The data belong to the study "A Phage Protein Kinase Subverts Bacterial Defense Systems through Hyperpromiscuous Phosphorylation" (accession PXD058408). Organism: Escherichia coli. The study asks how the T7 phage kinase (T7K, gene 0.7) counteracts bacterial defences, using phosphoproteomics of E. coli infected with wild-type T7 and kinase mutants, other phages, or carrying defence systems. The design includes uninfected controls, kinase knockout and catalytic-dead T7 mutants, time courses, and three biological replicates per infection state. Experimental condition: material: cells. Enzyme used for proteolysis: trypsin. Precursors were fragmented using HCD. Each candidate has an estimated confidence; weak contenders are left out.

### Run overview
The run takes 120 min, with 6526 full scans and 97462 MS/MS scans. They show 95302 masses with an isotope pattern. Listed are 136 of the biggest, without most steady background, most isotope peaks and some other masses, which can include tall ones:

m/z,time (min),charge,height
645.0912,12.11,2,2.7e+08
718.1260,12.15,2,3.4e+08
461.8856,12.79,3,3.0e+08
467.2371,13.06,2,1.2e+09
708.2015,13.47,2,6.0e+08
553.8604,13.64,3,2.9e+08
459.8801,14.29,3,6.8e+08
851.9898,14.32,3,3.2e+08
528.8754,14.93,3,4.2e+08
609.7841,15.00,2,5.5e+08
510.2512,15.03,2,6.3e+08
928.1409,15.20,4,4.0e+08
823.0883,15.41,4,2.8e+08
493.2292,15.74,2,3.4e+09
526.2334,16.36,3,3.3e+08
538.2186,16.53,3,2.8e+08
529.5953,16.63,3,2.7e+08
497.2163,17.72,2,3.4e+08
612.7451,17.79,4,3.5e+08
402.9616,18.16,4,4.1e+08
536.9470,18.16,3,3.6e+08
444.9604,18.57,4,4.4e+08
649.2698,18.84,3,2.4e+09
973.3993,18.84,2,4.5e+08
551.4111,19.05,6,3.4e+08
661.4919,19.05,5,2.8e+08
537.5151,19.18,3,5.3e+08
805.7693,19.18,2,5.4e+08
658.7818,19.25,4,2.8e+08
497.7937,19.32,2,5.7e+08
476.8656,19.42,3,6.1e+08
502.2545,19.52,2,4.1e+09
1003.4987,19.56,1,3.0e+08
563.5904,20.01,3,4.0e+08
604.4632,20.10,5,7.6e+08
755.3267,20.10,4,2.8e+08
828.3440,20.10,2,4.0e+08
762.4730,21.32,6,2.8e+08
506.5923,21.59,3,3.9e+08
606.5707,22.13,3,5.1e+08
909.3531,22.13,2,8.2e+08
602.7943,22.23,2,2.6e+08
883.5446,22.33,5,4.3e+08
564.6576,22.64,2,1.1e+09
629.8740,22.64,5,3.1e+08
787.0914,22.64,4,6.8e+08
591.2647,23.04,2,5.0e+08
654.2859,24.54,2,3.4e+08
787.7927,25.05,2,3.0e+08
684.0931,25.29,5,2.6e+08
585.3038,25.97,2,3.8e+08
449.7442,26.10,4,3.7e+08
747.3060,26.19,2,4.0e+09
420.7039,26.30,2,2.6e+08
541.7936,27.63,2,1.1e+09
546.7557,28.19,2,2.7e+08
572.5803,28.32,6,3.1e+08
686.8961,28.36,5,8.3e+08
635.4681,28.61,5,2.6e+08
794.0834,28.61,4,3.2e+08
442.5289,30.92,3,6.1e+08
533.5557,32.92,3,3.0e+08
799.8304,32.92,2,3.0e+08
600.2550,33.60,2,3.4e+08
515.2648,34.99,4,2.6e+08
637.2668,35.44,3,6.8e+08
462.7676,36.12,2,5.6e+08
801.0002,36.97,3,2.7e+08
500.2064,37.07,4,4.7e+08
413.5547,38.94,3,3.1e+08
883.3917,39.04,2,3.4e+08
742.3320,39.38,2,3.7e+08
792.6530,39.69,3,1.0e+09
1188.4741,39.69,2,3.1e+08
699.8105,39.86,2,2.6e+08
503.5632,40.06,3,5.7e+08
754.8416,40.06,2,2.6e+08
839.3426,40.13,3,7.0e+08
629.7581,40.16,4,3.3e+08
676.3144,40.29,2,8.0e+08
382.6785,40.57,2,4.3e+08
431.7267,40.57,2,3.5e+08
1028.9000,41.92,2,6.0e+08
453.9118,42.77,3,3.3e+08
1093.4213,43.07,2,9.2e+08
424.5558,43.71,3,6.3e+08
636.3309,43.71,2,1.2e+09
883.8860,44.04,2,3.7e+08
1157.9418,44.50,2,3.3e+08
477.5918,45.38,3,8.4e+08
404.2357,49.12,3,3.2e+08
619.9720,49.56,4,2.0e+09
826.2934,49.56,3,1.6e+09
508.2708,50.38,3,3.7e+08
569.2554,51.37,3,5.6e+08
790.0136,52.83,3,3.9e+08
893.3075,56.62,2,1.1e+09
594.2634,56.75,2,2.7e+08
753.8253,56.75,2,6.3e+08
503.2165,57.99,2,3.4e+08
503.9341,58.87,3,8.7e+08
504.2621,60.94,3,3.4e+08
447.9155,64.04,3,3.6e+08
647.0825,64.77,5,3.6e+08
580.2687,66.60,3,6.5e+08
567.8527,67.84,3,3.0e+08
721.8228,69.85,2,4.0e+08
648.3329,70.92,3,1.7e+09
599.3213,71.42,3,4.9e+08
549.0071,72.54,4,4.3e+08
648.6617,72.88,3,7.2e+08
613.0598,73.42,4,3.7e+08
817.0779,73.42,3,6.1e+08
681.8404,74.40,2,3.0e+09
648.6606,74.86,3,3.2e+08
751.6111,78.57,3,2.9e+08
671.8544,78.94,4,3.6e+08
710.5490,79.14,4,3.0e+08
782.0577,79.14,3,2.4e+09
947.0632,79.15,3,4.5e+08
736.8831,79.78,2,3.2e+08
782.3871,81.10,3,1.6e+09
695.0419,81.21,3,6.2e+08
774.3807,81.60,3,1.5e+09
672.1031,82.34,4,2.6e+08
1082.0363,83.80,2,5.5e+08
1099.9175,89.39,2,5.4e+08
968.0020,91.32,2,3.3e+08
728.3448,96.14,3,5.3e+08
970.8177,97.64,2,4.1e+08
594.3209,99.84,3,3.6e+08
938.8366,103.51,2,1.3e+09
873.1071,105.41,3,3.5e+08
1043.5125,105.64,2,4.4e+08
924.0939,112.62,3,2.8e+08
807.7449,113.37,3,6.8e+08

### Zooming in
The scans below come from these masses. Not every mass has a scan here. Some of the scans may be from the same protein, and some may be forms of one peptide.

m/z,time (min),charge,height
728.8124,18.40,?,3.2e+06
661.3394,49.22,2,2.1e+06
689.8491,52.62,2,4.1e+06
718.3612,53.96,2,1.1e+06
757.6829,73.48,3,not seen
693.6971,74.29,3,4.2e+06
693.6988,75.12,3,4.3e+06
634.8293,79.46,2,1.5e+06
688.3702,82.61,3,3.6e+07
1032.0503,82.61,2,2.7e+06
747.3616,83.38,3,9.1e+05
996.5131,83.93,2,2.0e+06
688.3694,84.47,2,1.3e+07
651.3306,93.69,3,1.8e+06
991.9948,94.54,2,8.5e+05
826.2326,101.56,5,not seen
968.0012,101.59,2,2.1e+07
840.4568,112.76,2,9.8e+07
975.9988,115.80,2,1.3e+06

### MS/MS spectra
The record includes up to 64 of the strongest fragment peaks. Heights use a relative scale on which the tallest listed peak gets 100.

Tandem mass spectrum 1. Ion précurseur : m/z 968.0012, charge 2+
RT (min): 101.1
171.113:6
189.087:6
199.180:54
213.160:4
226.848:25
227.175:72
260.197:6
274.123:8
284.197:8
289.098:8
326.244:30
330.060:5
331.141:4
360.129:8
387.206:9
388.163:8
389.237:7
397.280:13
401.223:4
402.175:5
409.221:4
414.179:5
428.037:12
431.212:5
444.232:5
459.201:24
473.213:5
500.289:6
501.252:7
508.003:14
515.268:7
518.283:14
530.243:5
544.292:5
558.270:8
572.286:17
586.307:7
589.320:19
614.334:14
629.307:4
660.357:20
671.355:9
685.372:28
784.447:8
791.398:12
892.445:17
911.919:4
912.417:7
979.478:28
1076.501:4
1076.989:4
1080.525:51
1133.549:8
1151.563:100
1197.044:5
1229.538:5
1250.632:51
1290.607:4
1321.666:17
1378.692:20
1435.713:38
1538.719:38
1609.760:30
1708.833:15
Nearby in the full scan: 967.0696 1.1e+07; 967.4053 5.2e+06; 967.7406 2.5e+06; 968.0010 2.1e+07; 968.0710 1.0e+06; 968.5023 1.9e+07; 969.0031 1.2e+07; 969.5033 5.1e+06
Peaks accounted for:
- 260.197: y_2
- 389.237: y_3
- 518.283: y_4
- 589.320: y_5
- 660.357: y_6
- 791.398: y_7
- 892.445: y_8
- 979.478: y_9
- 1080.525: y_10
- 1151.563: y_11
- 1250.632: y_12
- 1321.666: y_13
- 1378.692: y_14
- 1435.713: y_15
- 1538.719: y_16
- 1609.760: y_17
- 1708.833: y_18
- 227.175: b_2
- 326.244: b_3
- 397.280: b_4
- 500.289: b_5
- 614.334: b_7
- 685.372: b_8
- 501.252: y_4-NH3
- 1133.549: y_11-H2O
- 199.180: a_2
- 171.113: VA internal
- 189.087: TS internal
- 213.160: IV internal
- 274.123: VAC internal
- 284.197: IVA internal
- 289.098: ACGG internal
- 331.141: VACG internal
- 387.206: IVAC internal
Peptide: IIVACGGAVATSTMAAEEIK (99%)

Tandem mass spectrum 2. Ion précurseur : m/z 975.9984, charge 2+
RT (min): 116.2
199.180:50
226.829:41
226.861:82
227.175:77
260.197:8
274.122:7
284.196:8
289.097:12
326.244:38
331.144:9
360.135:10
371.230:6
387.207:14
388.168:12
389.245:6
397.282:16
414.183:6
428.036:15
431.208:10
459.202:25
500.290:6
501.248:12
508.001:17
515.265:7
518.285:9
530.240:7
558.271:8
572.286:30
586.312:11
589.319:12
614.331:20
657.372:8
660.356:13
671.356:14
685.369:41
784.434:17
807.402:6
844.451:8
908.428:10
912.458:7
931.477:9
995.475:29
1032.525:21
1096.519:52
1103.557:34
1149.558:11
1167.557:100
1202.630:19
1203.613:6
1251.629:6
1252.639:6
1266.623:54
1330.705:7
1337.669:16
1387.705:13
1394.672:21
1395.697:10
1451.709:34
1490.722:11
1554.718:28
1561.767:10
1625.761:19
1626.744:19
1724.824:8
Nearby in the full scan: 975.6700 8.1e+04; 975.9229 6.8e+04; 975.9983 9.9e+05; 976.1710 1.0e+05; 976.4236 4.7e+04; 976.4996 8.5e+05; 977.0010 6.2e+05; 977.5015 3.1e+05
Relative to scan 1, this peptide measures about 15.99 Da heavier. The peaks in common include that scan's b_5, b_7, b_8, y_2, y_3, y_4, y_5 and y_6. Moved by the same mass: that scan's y_7 to 807.402, y_8 to 908.428, y_9 to 995.475, y_10 to 1096.519, y_11 to 1167.557.
Peaks accounted for:
- 260.197: y_2
- 389.245: y_3
- 518.285: y_4
- 589.319: y_5
- 660.356: y_6
- 807.402: y_7
- 908.428: y_8
- 995.475: y_9
- 1096.519: y_10
- 1167.557: y_11
- 1266.623: y_12
- 1337.669: y_13
- 1394.672: y_14
- 1451.709: y_15
- 1554.718: y_16
- 1625.761: y_17
- 1724.824: y_18
- 227.175: b_2
- 326.244: b_3
- 397.282: b_4
- 500.290: b_5
- 614.331: b_7
- 685.369: b_8
- 784.434: b_9
- 371.230: y_3-H2O
- 501.248: y_4-NH3
- 572.286: y_5-NH3
- 931.477: y_9-CH4SO
- 1032.525: y_10-CH4SO
- 1103.557: y_11-CH4SO
- 1149.558: y_11-H2O
- 1202.630: y_12-CH4SO
- 1387.705: y_15-CH4SO
- 1490.722: y_16-CH4SO
- 199.180: a_2
- 657.372: a_8
- 274.122: VAC internal
- 284.196: IVA internal
- 289.097: ACGG internal
- 331.144: VACG internal
- 387.207: IVAC internal
Peptide: IIVACGGAVATSTM[Oxidation]AAEEIK (99%)

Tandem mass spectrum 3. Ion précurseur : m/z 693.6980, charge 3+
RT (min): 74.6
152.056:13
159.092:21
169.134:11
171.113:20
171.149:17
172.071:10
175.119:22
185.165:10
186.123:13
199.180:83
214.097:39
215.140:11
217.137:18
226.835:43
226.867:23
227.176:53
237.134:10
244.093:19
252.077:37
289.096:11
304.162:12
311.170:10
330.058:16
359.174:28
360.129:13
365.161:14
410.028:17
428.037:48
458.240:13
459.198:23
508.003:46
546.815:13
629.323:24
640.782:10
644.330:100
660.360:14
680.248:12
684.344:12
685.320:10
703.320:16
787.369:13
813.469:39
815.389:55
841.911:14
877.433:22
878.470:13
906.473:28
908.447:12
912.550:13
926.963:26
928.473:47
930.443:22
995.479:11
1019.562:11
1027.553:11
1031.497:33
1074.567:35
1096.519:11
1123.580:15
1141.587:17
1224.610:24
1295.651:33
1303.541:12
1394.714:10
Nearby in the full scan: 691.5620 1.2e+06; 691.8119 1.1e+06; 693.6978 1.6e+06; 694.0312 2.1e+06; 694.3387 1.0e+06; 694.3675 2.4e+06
Peaks accounted for: none made
Peptide: unknown

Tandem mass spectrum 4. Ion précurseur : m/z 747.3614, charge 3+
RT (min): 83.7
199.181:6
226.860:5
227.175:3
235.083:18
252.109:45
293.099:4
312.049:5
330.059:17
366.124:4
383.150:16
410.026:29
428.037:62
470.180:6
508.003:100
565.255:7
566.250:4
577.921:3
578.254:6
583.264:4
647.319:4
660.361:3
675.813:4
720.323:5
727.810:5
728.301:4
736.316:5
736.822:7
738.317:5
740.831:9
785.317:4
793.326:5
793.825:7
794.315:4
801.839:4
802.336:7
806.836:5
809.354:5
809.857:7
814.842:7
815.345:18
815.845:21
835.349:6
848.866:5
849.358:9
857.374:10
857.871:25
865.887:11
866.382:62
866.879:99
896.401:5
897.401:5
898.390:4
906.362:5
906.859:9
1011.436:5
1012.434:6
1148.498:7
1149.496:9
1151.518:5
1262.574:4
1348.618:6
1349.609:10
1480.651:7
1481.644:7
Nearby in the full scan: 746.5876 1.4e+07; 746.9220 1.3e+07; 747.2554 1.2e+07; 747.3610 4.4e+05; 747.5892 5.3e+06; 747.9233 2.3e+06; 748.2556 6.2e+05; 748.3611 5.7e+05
Peaks accounted for: none made
Peptide: unidentified

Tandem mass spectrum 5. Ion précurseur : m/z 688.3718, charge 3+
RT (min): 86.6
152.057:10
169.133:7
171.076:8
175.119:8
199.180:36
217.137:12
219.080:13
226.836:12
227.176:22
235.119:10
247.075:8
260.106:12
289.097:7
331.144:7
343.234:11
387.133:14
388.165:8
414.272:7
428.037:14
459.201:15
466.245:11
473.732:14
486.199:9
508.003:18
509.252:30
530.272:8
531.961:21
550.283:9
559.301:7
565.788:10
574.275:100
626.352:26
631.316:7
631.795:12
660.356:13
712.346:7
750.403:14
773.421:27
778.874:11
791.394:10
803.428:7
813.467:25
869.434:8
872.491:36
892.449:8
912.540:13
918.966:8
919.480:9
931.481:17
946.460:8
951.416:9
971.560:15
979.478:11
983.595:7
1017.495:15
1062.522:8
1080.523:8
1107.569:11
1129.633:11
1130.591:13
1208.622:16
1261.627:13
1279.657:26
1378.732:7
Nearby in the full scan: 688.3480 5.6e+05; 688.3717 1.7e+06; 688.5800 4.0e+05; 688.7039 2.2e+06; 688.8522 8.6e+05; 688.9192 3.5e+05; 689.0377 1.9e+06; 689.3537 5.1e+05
Relative to scan 1, this peptide measures about 128.11 Da heavier. The peaks in common include scan 1's y_6, y_7, y_8, y_9 and y_10. Shifted by that mass: scan 1's b_8 to 813.467 (b_9 here).
Peaks accounted for:
- 660.356: y_6
- 791.394: y_7
- 892.449: y_8
- 979.478: y_9
- 1080.523: y_10
- 813.467: b_9
- 912.540: b_10
- 773.421: b_17(2+)
- 1062.522: y_10-H2O
- 169.133: b_3-H2O(2+)
Peptide: KIIVACGGAVATSTMAAEEIK (90%)

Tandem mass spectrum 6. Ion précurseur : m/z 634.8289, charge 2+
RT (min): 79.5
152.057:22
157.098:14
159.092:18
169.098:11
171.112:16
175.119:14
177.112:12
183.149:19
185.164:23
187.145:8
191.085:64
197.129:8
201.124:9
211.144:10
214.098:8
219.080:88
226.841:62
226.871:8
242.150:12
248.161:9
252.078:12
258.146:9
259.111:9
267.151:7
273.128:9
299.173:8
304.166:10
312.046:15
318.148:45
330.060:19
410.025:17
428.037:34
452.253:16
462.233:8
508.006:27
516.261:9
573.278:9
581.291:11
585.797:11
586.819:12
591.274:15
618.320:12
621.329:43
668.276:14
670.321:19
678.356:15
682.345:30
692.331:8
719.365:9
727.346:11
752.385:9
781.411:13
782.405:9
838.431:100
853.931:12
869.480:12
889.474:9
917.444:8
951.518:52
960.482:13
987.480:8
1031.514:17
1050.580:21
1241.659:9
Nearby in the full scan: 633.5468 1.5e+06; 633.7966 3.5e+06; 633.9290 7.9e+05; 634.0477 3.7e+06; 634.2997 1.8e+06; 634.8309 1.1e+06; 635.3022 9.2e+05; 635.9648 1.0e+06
Peaks accounted for:
- 248.161: y_2
- 452.253: y_4
- 581.291: y_5
- 682.345: y_6
- 781.411: y_7
- 838.431: y_8
- 951.518: y_9
- 1050.580: y_10
- 219.080: b_2
- 318.148: b_3
- 191.085: a_2
- 258.146: GVT internal
Peptide: SMVIGVTEGFTK (99%)

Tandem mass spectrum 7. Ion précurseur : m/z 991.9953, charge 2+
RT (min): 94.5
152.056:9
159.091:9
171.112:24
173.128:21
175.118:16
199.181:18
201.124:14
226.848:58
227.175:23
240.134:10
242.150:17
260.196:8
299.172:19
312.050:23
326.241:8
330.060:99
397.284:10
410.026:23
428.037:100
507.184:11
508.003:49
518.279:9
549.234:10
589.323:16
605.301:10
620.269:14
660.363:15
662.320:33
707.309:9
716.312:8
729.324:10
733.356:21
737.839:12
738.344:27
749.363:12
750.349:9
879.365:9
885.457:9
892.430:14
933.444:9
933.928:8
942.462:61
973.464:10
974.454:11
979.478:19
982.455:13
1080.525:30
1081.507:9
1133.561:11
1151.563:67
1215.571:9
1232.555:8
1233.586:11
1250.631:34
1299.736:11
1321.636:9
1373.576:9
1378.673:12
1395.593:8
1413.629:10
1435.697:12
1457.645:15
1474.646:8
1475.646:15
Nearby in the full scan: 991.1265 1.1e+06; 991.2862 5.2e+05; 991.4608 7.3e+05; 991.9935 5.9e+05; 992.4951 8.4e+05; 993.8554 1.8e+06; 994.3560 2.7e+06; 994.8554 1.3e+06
Compared with scan 1, this peptide measures about 47.99 Da heavier. Shared peaks include scan 1's y_6, y_8, y_9, y_10, y_11, y_12, y_14 and y_15. Shifted by that mass: scan 1's b_7 to 662.320, b_8 to 733.356.
Peaks accounted for:
- 260.196: y_2
- 518.279: y_4
- 589.323: y_5
- 660.363: y_6
- 892.430: y_8
- 979.478: y_9
- 1080.525: y_10
- 1151.563: y_11
- 1250.631: y_12
- 1378.673: y_14
- 1435.697: y_15
- 227.175: b_2
- 326.241: b_3
- 397.284: b_4
- 605.301: b_6
- 662.320: b_7
- 733.356: b_8
- 1133.561: y_11-H2O
- 1233.586: y_12-NH3
- 885.457: b_10-H2O
- 199.181: a_2
- 242.150: AVA internal
- 299.172: GAVA internal
Peptide: IIVAC[Trioxidation]GGAVATSTMAAEEIK (90%)

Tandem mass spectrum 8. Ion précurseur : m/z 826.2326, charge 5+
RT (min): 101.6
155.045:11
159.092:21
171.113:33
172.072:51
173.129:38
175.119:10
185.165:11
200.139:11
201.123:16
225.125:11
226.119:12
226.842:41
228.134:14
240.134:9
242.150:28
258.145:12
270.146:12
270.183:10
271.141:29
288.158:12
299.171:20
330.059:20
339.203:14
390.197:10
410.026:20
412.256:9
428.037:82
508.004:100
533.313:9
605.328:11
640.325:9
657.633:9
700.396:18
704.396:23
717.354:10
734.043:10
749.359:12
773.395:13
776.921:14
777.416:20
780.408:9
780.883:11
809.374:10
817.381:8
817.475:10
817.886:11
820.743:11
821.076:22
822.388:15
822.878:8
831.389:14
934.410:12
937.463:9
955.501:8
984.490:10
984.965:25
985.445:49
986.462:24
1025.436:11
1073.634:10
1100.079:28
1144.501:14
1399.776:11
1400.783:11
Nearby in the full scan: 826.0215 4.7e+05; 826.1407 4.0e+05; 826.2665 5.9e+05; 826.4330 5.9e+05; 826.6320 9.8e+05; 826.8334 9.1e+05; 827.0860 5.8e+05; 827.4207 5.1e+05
Peaks accounted for:
- 390.197: y_4
- 1073.634: y_10
- 1399.776: y_13
- 700.396: y_13(2+)
- 780.408: y_14(2+)
- 1100.079: y_21(2+)
- 172.072: b_2
- 271.141: b_3
- 155.045: b_2-NH3
- 1400.783: y_13+i
Peptide: GNVINLSLGFSHPVDHQLPAGITAEC[Carbamidomethyl]PTQTEIVLKGADK (60%)

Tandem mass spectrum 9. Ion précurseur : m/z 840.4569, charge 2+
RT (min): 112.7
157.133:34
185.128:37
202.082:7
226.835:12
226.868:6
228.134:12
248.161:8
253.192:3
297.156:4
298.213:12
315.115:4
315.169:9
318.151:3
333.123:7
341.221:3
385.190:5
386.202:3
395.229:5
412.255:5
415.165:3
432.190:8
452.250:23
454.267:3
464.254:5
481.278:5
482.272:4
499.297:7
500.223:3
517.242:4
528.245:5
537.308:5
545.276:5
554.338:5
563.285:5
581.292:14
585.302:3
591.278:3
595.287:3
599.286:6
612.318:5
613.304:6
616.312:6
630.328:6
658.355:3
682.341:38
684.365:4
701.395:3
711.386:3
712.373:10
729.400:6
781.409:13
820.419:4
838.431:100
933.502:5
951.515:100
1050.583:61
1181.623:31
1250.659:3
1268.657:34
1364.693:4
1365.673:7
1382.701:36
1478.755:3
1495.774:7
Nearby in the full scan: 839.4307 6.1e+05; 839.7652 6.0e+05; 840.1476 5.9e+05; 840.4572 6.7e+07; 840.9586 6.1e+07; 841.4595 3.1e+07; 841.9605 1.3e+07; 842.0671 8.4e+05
Relative to scan 6, this peptide measures about 411.26 Da heavier. Shared peaks include scan 6's y_2, y_4, y_5, y_6, y_7, y_8, y_9 and y_10. Shifted by that mass: scan 6's b_2 to 630.328 (b_6 here), b_3 to 729.400 (b_7 here).
Peaks accounted for:
- 248.161: y_2
- 395.229: y_3
- 452.250: y_4
- 581.292: y_5
- 682.341: y_6
- 781.409: y_7
- 838.431: y_8
- 951.515: y_9
- 1050.583: y_10
- 1181.623: y_11
- 1268.657: y_12
- 1382.701: y_13
- 1495.774: y_14
- 185.128: b_2
- 298.213: b_3
- 412.255: b_4
- 630.328: b_6
- 729.400: b_7
- 563.285: y_5-H2O
- 820.419: y_8-H2O
- 933.502: y_9-H2O
- 1364.693: y_13-H2O
- 1365.673: y_13-NH3
- 1478.755: y_14-NH3
- 481.278: b_5-H2O
- 612.318: b_6-H2O
- 613.304: b_6-NH3
- 711.386: b_7-H2O
- 712.373: b_7-NH3
- 157.133: a_2
- 202.082: NS internal
- 228.134: LN internal
- 297.156: LNS-H2O internal
- 315.115: NSM-H2O internal
- 315.169: LNS internal
- 333.123: NSM internal
- 341.221: LLN internal
- 432.190: NSMV internal
Peptide: ALLNSMVIGVTEGFTK (99%)

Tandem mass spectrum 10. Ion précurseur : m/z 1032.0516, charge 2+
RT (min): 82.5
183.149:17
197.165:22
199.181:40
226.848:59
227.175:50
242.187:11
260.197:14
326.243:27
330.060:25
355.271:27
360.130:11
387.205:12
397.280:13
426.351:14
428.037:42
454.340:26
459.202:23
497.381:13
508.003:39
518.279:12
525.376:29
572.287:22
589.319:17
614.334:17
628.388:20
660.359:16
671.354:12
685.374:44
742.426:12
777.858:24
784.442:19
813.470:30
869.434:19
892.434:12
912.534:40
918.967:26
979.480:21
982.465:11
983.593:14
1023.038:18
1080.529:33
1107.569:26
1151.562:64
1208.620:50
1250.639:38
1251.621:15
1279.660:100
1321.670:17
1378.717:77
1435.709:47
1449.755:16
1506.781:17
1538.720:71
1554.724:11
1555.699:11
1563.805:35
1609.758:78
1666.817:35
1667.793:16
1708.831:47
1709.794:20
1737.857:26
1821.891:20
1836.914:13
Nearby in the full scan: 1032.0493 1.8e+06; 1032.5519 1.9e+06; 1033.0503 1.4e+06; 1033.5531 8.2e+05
The same neutral mass as scan 5, in a different charge state, but 4 min earlier. The peaks in common include that scan's b_9, b_10, y_6, y_8, y_9 and y_10.
Peaks accounted for:
- 260.197: y_2
- 518.279: y_4
- 589.319: y_5
- 660.359: y_6
- 892.434: y_8
- 979.480: y_9
- 1080.529: y_10
- 1151.562: y_11
- 1250.639: y_12
- 1321.670: y_13
- 1435.709: y_15
- 1538.720: y_16
- 1609.758: y_17
- 1708.831: y_18
- 1821.891: y_19
- 242.187: b_2
- 355.271: b_3
- 454.340: b_4
- 525.376: b_5
- 628.388: b_6
- 742.426: b_8
- 813.470: b_9
- 912.534: b_10
- 572.287: y_5-NH3
- 497.381: a_5
- 1023.038: precursor-H2O(2+)
- 199.181: II-CO internal
- 227.175: II internal
- 326.243: IIV internal
- 387.205: IVAC internal
- 397.280: IIVA internal
Peptide: KIIVACGGAVATSTMAAEEIK (99%)

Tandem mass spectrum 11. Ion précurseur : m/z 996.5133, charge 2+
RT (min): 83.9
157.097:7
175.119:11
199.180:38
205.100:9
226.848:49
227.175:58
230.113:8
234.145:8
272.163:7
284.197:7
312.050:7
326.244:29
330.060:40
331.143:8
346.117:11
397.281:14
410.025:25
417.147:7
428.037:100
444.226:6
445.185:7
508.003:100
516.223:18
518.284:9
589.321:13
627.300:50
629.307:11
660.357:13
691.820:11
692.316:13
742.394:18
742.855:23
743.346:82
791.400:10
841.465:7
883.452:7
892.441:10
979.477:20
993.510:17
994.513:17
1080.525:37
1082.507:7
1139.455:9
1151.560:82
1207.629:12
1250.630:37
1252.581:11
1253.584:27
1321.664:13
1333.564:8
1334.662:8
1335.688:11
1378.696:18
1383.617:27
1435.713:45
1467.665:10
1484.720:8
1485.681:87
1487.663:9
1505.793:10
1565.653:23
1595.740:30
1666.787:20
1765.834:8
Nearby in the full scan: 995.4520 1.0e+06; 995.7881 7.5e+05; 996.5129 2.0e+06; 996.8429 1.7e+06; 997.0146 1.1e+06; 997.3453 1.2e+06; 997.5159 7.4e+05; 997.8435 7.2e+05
Against scan 1, the neutral mass is about 57.02 Da heavier. Recurring here: that scan's y_8, y_9, y_10, y_11, y_12, y_13, y_14 and y_15. Moved by the same mass: scan 1's b_8 to 742.394, y_16 to 1595.740, y_17 to 1666.787, y_18 to 1765.834.
Peaks accounted for:
- 518.284: y_4
- 589.321: y_5
- 660.357: y_6
- 791.400: y_7
- 892.441: y_8
- 979.477: y_9
- 1080.525: y_10
- 1151.560: y_11
- 1250.630: y_12
- 1321.664: y_13
- 1378.696: y_14
- 1435.713: y_15
- 1595.740: y_16
- 1666.787: y_17
- 1765.834: y_18
- 227.175: b_2
- 326.244: b_3
- 397.281: b_4
- 742.394: b_8
- 841.465: b_9
- 199.180: a_2
- 272.163: VAT internal
- 284.197: IVA internal
- 331.143: VAC[Carbamidomethyl] internal
- 346.117: AC[Carbamidomethyl]GG internal
- 444.226: IVAC[Carbamidomethyl] internal
Peptide: IIVAC[Carbamidomethyl]GGAVATSTMAAEEIK (99%)

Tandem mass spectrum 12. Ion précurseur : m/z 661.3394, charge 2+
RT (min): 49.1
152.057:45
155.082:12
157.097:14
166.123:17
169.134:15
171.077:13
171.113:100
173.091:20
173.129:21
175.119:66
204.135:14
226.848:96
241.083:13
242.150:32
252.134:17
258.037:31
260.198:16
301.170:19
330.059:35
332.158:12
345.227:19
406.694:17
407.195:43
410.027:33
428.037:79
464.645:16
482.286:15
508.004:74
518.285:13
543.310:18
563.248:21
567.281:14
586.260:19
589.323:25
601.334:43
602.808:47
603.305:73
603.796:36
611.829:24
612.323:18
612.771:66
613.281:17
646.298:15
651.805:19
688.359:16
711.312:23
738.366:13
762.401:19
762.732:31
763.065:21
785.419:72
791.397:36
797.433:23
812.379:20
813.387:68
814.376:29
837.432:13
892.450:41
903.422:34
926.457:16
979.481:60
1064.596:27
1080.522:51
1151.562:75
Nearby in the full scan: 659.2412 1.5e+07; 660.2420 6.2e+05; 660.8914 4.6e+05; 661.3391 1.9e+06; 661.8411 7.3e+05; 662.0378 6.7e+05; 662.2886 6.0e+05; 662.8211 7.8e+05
Relative to scan 1, the neutral mass is about 613.32 Da lighter. The peaks in common include scan 1's y_2, y_4, y_5, y_7, y_8, y_9, y_10 and y_11.
Peaks accounted for:
- 260.198: y_2
- 518.285: y_4
- 589.323: y_5
- 791.397: y_7
- 892.450: y_8
- 979.481: y_9
- 1080.522: y_10
- 1151.562: y_11
- 171.113: b_2
- 242.150: b_3
- 567.281: y_11-H2O(2+)
Peptide: AVATSTMAAEEIK (99%)

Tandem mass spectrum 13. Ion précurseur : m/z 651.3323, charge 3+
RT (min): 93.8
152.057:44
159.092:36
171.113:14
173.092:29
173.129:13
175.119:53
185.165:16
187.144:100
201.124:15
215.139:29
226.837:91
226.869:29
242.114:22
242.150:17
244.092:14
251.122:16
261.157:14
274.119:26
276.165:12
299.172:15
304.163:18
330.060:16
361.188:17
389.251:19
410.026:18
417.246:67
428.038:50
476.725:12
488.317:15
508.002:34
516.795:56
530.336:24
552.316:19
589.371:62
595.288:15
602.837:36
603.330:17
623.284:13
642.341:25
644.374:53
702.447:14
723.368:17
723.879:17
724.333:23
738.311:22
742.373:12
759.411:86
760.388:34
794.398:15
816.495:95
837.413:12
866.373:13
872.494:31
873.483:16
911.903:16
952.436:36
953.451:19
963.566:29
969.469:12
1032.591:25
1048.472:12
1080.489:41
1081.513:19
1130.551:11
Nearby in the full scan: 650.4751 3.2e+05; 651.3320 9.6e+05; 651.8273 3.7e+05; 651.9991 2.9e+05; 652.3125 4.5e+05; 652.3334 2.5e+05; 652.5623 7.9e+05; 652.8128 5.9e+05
Peaks accounted for:
- 175.119: y_1
- 304.163: y_2
- 417.246: y_3
- 530.336: y_4
- 644.374: y_5
- 759.411: y_6
- 872.494: y_7
- 215.139: b_2
- 595.288: b_5
- 724.333: b_6
- 837.413: b_7
- 952.436: b_8
- 476.725: b_8(2+)
- 1080.489: b_9
- 742.373: y_6-NH3
- 187.144: a_2
Peptide: TLNEHELDQLDNIIER (99%)

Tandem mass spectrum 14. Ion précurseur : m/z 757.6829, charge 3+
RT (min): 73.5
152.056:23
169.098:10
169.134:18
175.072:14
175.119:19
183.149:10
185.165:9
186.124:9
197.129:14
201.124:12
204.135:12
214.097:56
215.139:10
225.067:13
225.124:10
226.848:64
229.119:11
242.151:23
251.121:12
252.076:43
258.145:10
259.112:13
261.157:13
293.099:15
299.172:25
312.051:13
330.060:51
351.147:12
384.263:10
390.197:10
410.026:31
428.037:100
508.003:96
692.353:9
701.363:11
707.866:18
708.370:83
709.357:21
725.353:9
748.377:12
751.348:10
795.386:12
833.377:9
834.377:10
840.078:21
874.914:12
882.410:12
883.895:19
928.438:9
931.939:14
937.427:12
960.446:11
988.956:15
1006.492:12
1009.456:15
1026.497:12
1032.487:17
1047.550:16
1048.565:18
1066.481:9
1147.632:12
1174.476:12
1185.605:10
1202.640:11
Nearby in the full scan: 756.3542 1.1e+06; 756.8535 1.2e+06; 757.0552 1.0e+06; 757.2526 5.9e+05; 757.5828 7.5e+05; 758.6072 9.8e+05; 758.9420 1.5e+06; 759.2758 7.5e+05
Peaks accounted for:
- 175.119: y_1
- 937.427: y_5
- 1066.481: y_6
- 1009.456: b_8
- 225.124: b_2-H2O
- 215.139: a_2
Peptide: ELC[Carbamidomethyl]QNHNIPVELIQC[Glutathione]R (35%)

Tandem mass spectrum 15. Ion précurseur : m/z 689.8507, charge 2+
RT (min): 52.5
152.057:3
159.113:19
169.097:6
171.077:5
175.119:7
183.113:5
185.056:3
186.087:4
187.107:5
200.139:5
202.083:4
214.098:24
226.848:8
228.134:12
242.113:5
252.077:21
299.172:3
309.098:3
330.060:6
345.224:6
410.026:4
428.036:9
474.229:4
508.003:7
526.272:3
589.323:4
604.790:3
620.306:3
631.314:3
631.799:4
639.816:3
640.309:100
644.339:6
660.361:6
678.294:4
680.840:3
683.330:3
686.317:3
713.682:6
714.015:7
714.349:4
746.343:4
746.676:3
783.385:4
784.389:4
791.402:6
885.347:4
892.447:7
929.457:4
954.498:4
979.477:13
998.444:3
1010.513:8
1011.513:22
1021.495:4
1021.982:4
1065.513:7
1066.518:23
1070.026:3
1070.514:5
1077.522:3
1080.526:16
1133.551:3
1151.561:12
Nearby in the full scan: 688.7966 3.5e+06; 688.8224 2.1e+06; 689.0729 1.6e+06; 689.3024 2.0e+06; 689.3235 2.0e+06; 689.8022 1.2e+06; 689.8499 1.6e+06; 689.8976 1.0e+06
Against scan 12, the neutral mass is about 57.02 Da heavier. Recurring here: scan 12's y_5, y_7, y_8, y_9, y_10 and y_11. Moved by the same mass: that scan's b_2 to 228.134 (b_3 here), b_3 to 299.172 (b_4 here).
Peaks accounted for:
- 589.323: y_5
- 660.361: y_6
- 791.402: y_7
- 892.447: y_8
- 979.477: y_9
- 1080.526: y_10
- 1151.561: y_11
- 228.134: b_3
- 299.172: b_4
- 1133.551: y_11-H2O
- 200.139: a_3
- 680.840: precursor-H2O(2+)
Peptide: GAVATSTMAAEEIK (99%)

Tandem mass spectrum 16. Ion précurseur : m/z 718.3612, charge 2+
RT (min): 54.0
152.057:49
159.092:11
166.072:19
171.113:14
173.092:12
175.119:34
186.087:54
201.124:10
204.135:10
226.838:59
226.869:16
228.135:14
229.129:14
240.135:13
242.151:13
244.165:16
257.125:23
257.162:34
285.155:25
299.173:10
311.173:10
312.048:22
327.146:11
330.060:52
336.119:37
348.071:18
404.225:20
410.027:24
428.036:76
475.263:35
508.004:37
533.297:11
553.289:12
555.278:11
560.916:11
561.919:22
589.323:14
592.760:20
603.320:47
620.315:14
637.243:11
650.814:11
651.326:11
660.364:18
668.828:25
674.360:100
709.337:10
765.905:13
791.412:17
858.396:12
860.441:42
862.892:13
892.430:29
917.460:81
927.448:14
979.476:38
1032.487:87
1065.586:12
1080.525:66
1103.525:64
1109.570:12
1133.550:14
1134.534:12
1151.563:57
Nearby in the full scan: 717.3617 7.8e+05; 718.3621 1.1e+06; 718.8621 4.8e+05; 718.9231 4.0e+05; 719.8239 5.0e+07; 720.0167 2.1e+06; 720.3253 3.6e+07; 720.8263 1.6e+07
Against scan 15, this peptide measures about 57.02 Da heavier. Shared peaks include scan 15's y_5, y_6, y_9, y_10 and y_11. Moved by the same mass: that scan's b_3 to 285.155 (b_4 here).
Peaks accounted for:
- 589.323: y_5
- 660.364: y_6
- 979.476: y_9
- 1080.525: y_10
- 1151.563: y_11
- 186.087: b_3
- 285.155: b_4
- 1133.550: y_11-H2O
- 1134.534: y_11-NH3
- 257.162: a_4
Peptide: GGAVATSTMAAEEIK (99%)

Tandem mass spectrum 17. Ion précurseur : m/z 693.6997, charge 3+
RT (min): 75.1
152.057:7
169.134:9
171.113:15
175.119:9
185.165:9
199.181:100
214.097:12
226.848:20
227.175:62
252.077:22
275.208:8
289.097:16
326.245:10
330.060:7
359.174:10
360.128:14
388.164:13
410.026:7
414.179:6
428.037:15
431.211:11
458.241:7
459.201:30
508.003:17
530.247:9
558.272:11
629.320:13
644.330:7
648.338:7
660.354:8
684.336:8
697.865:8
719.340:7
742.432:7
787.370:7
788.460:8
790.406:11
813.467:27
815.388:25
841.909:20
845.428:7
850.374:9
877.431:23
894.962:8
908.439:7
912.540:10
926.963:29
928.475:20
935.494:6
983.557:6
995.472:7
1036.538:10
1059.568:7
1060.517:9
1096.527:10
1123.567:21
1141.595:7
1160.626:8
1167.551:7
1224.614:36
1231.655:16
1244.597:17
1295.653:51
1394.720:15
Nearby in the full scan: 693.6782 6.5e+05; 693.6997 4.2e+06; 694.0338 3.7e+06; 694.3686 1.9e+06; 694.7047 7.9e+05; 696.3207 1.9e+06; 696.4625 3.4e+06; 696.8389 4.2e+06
Peaks accounted for: none made
Peptide: unassigned

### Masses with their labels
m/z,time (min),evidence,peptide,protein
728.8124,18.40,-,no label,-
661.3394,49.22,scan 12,AVATSTMAAEEIK,gatB
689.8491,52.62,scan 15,GAVATSTMAAEEIK,gatB
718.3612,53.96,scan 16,GGAVATSTMAAEEIK,gatB
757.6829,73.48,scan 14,ELC[Carbamidomethyl]QNHNIPVELIQC[Glutathione]R (only a guess),"gatB, if the peptide is right"
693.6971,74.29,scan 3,no label,-
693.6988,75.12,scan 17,no label,-
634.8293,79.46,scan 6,SMVIGVTEGFTK,rplF
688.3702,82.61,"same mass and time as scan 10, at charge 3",KIIVACGGAVATSTMAAEEIK,gatB
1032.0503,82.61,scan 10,KIIVACGGAVATSTMAAEEIK,gatB
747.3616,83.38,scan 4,no label,-
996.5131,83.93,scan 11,IIVAC[Carbamidomethyl]GGAVATSTMAAEEIK,gatB
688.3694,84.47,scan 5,KIIVACGGAVATSTMAAEEIK,gatB
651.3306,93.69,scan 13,TLNEHELDQLDNIIER,fnr
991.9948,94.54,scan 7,IIVAC[Trioxidation]GGAVATSTMAAEEIK,gatB
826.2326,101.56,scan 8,GNVINLSLGFSHPVDHQLPAGITAEC[Carbamidomethyl]PTQTEIVLKGADK (uncertain),"rplF, if the peptide is right"
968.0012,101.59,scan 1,IIVACGGAVATSTMAAEEIK,gatB
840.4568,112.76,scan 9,ALLNSMVIGVTEGFTK,rplF
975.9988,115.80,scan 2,IIVACGGAVATSTM[Oxidation]AAEEIK,gatB

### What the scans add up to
- Scans 1, 2, 5, 7, 10, 11, 12, 15 and 16: 5 peptides of PTS system galactitol-specific EIIB component (gatB, P37188). These scans cover residues 4-24 of its 94 residues. Scan 14 may belong here too.
- Scans 6 and 9: 2 peptides of Large ribosomal subunit protein uL6 (rplF, P0AG57). These scans cover residues 70-85 of its 177 residues. Scan 8 may belong here too.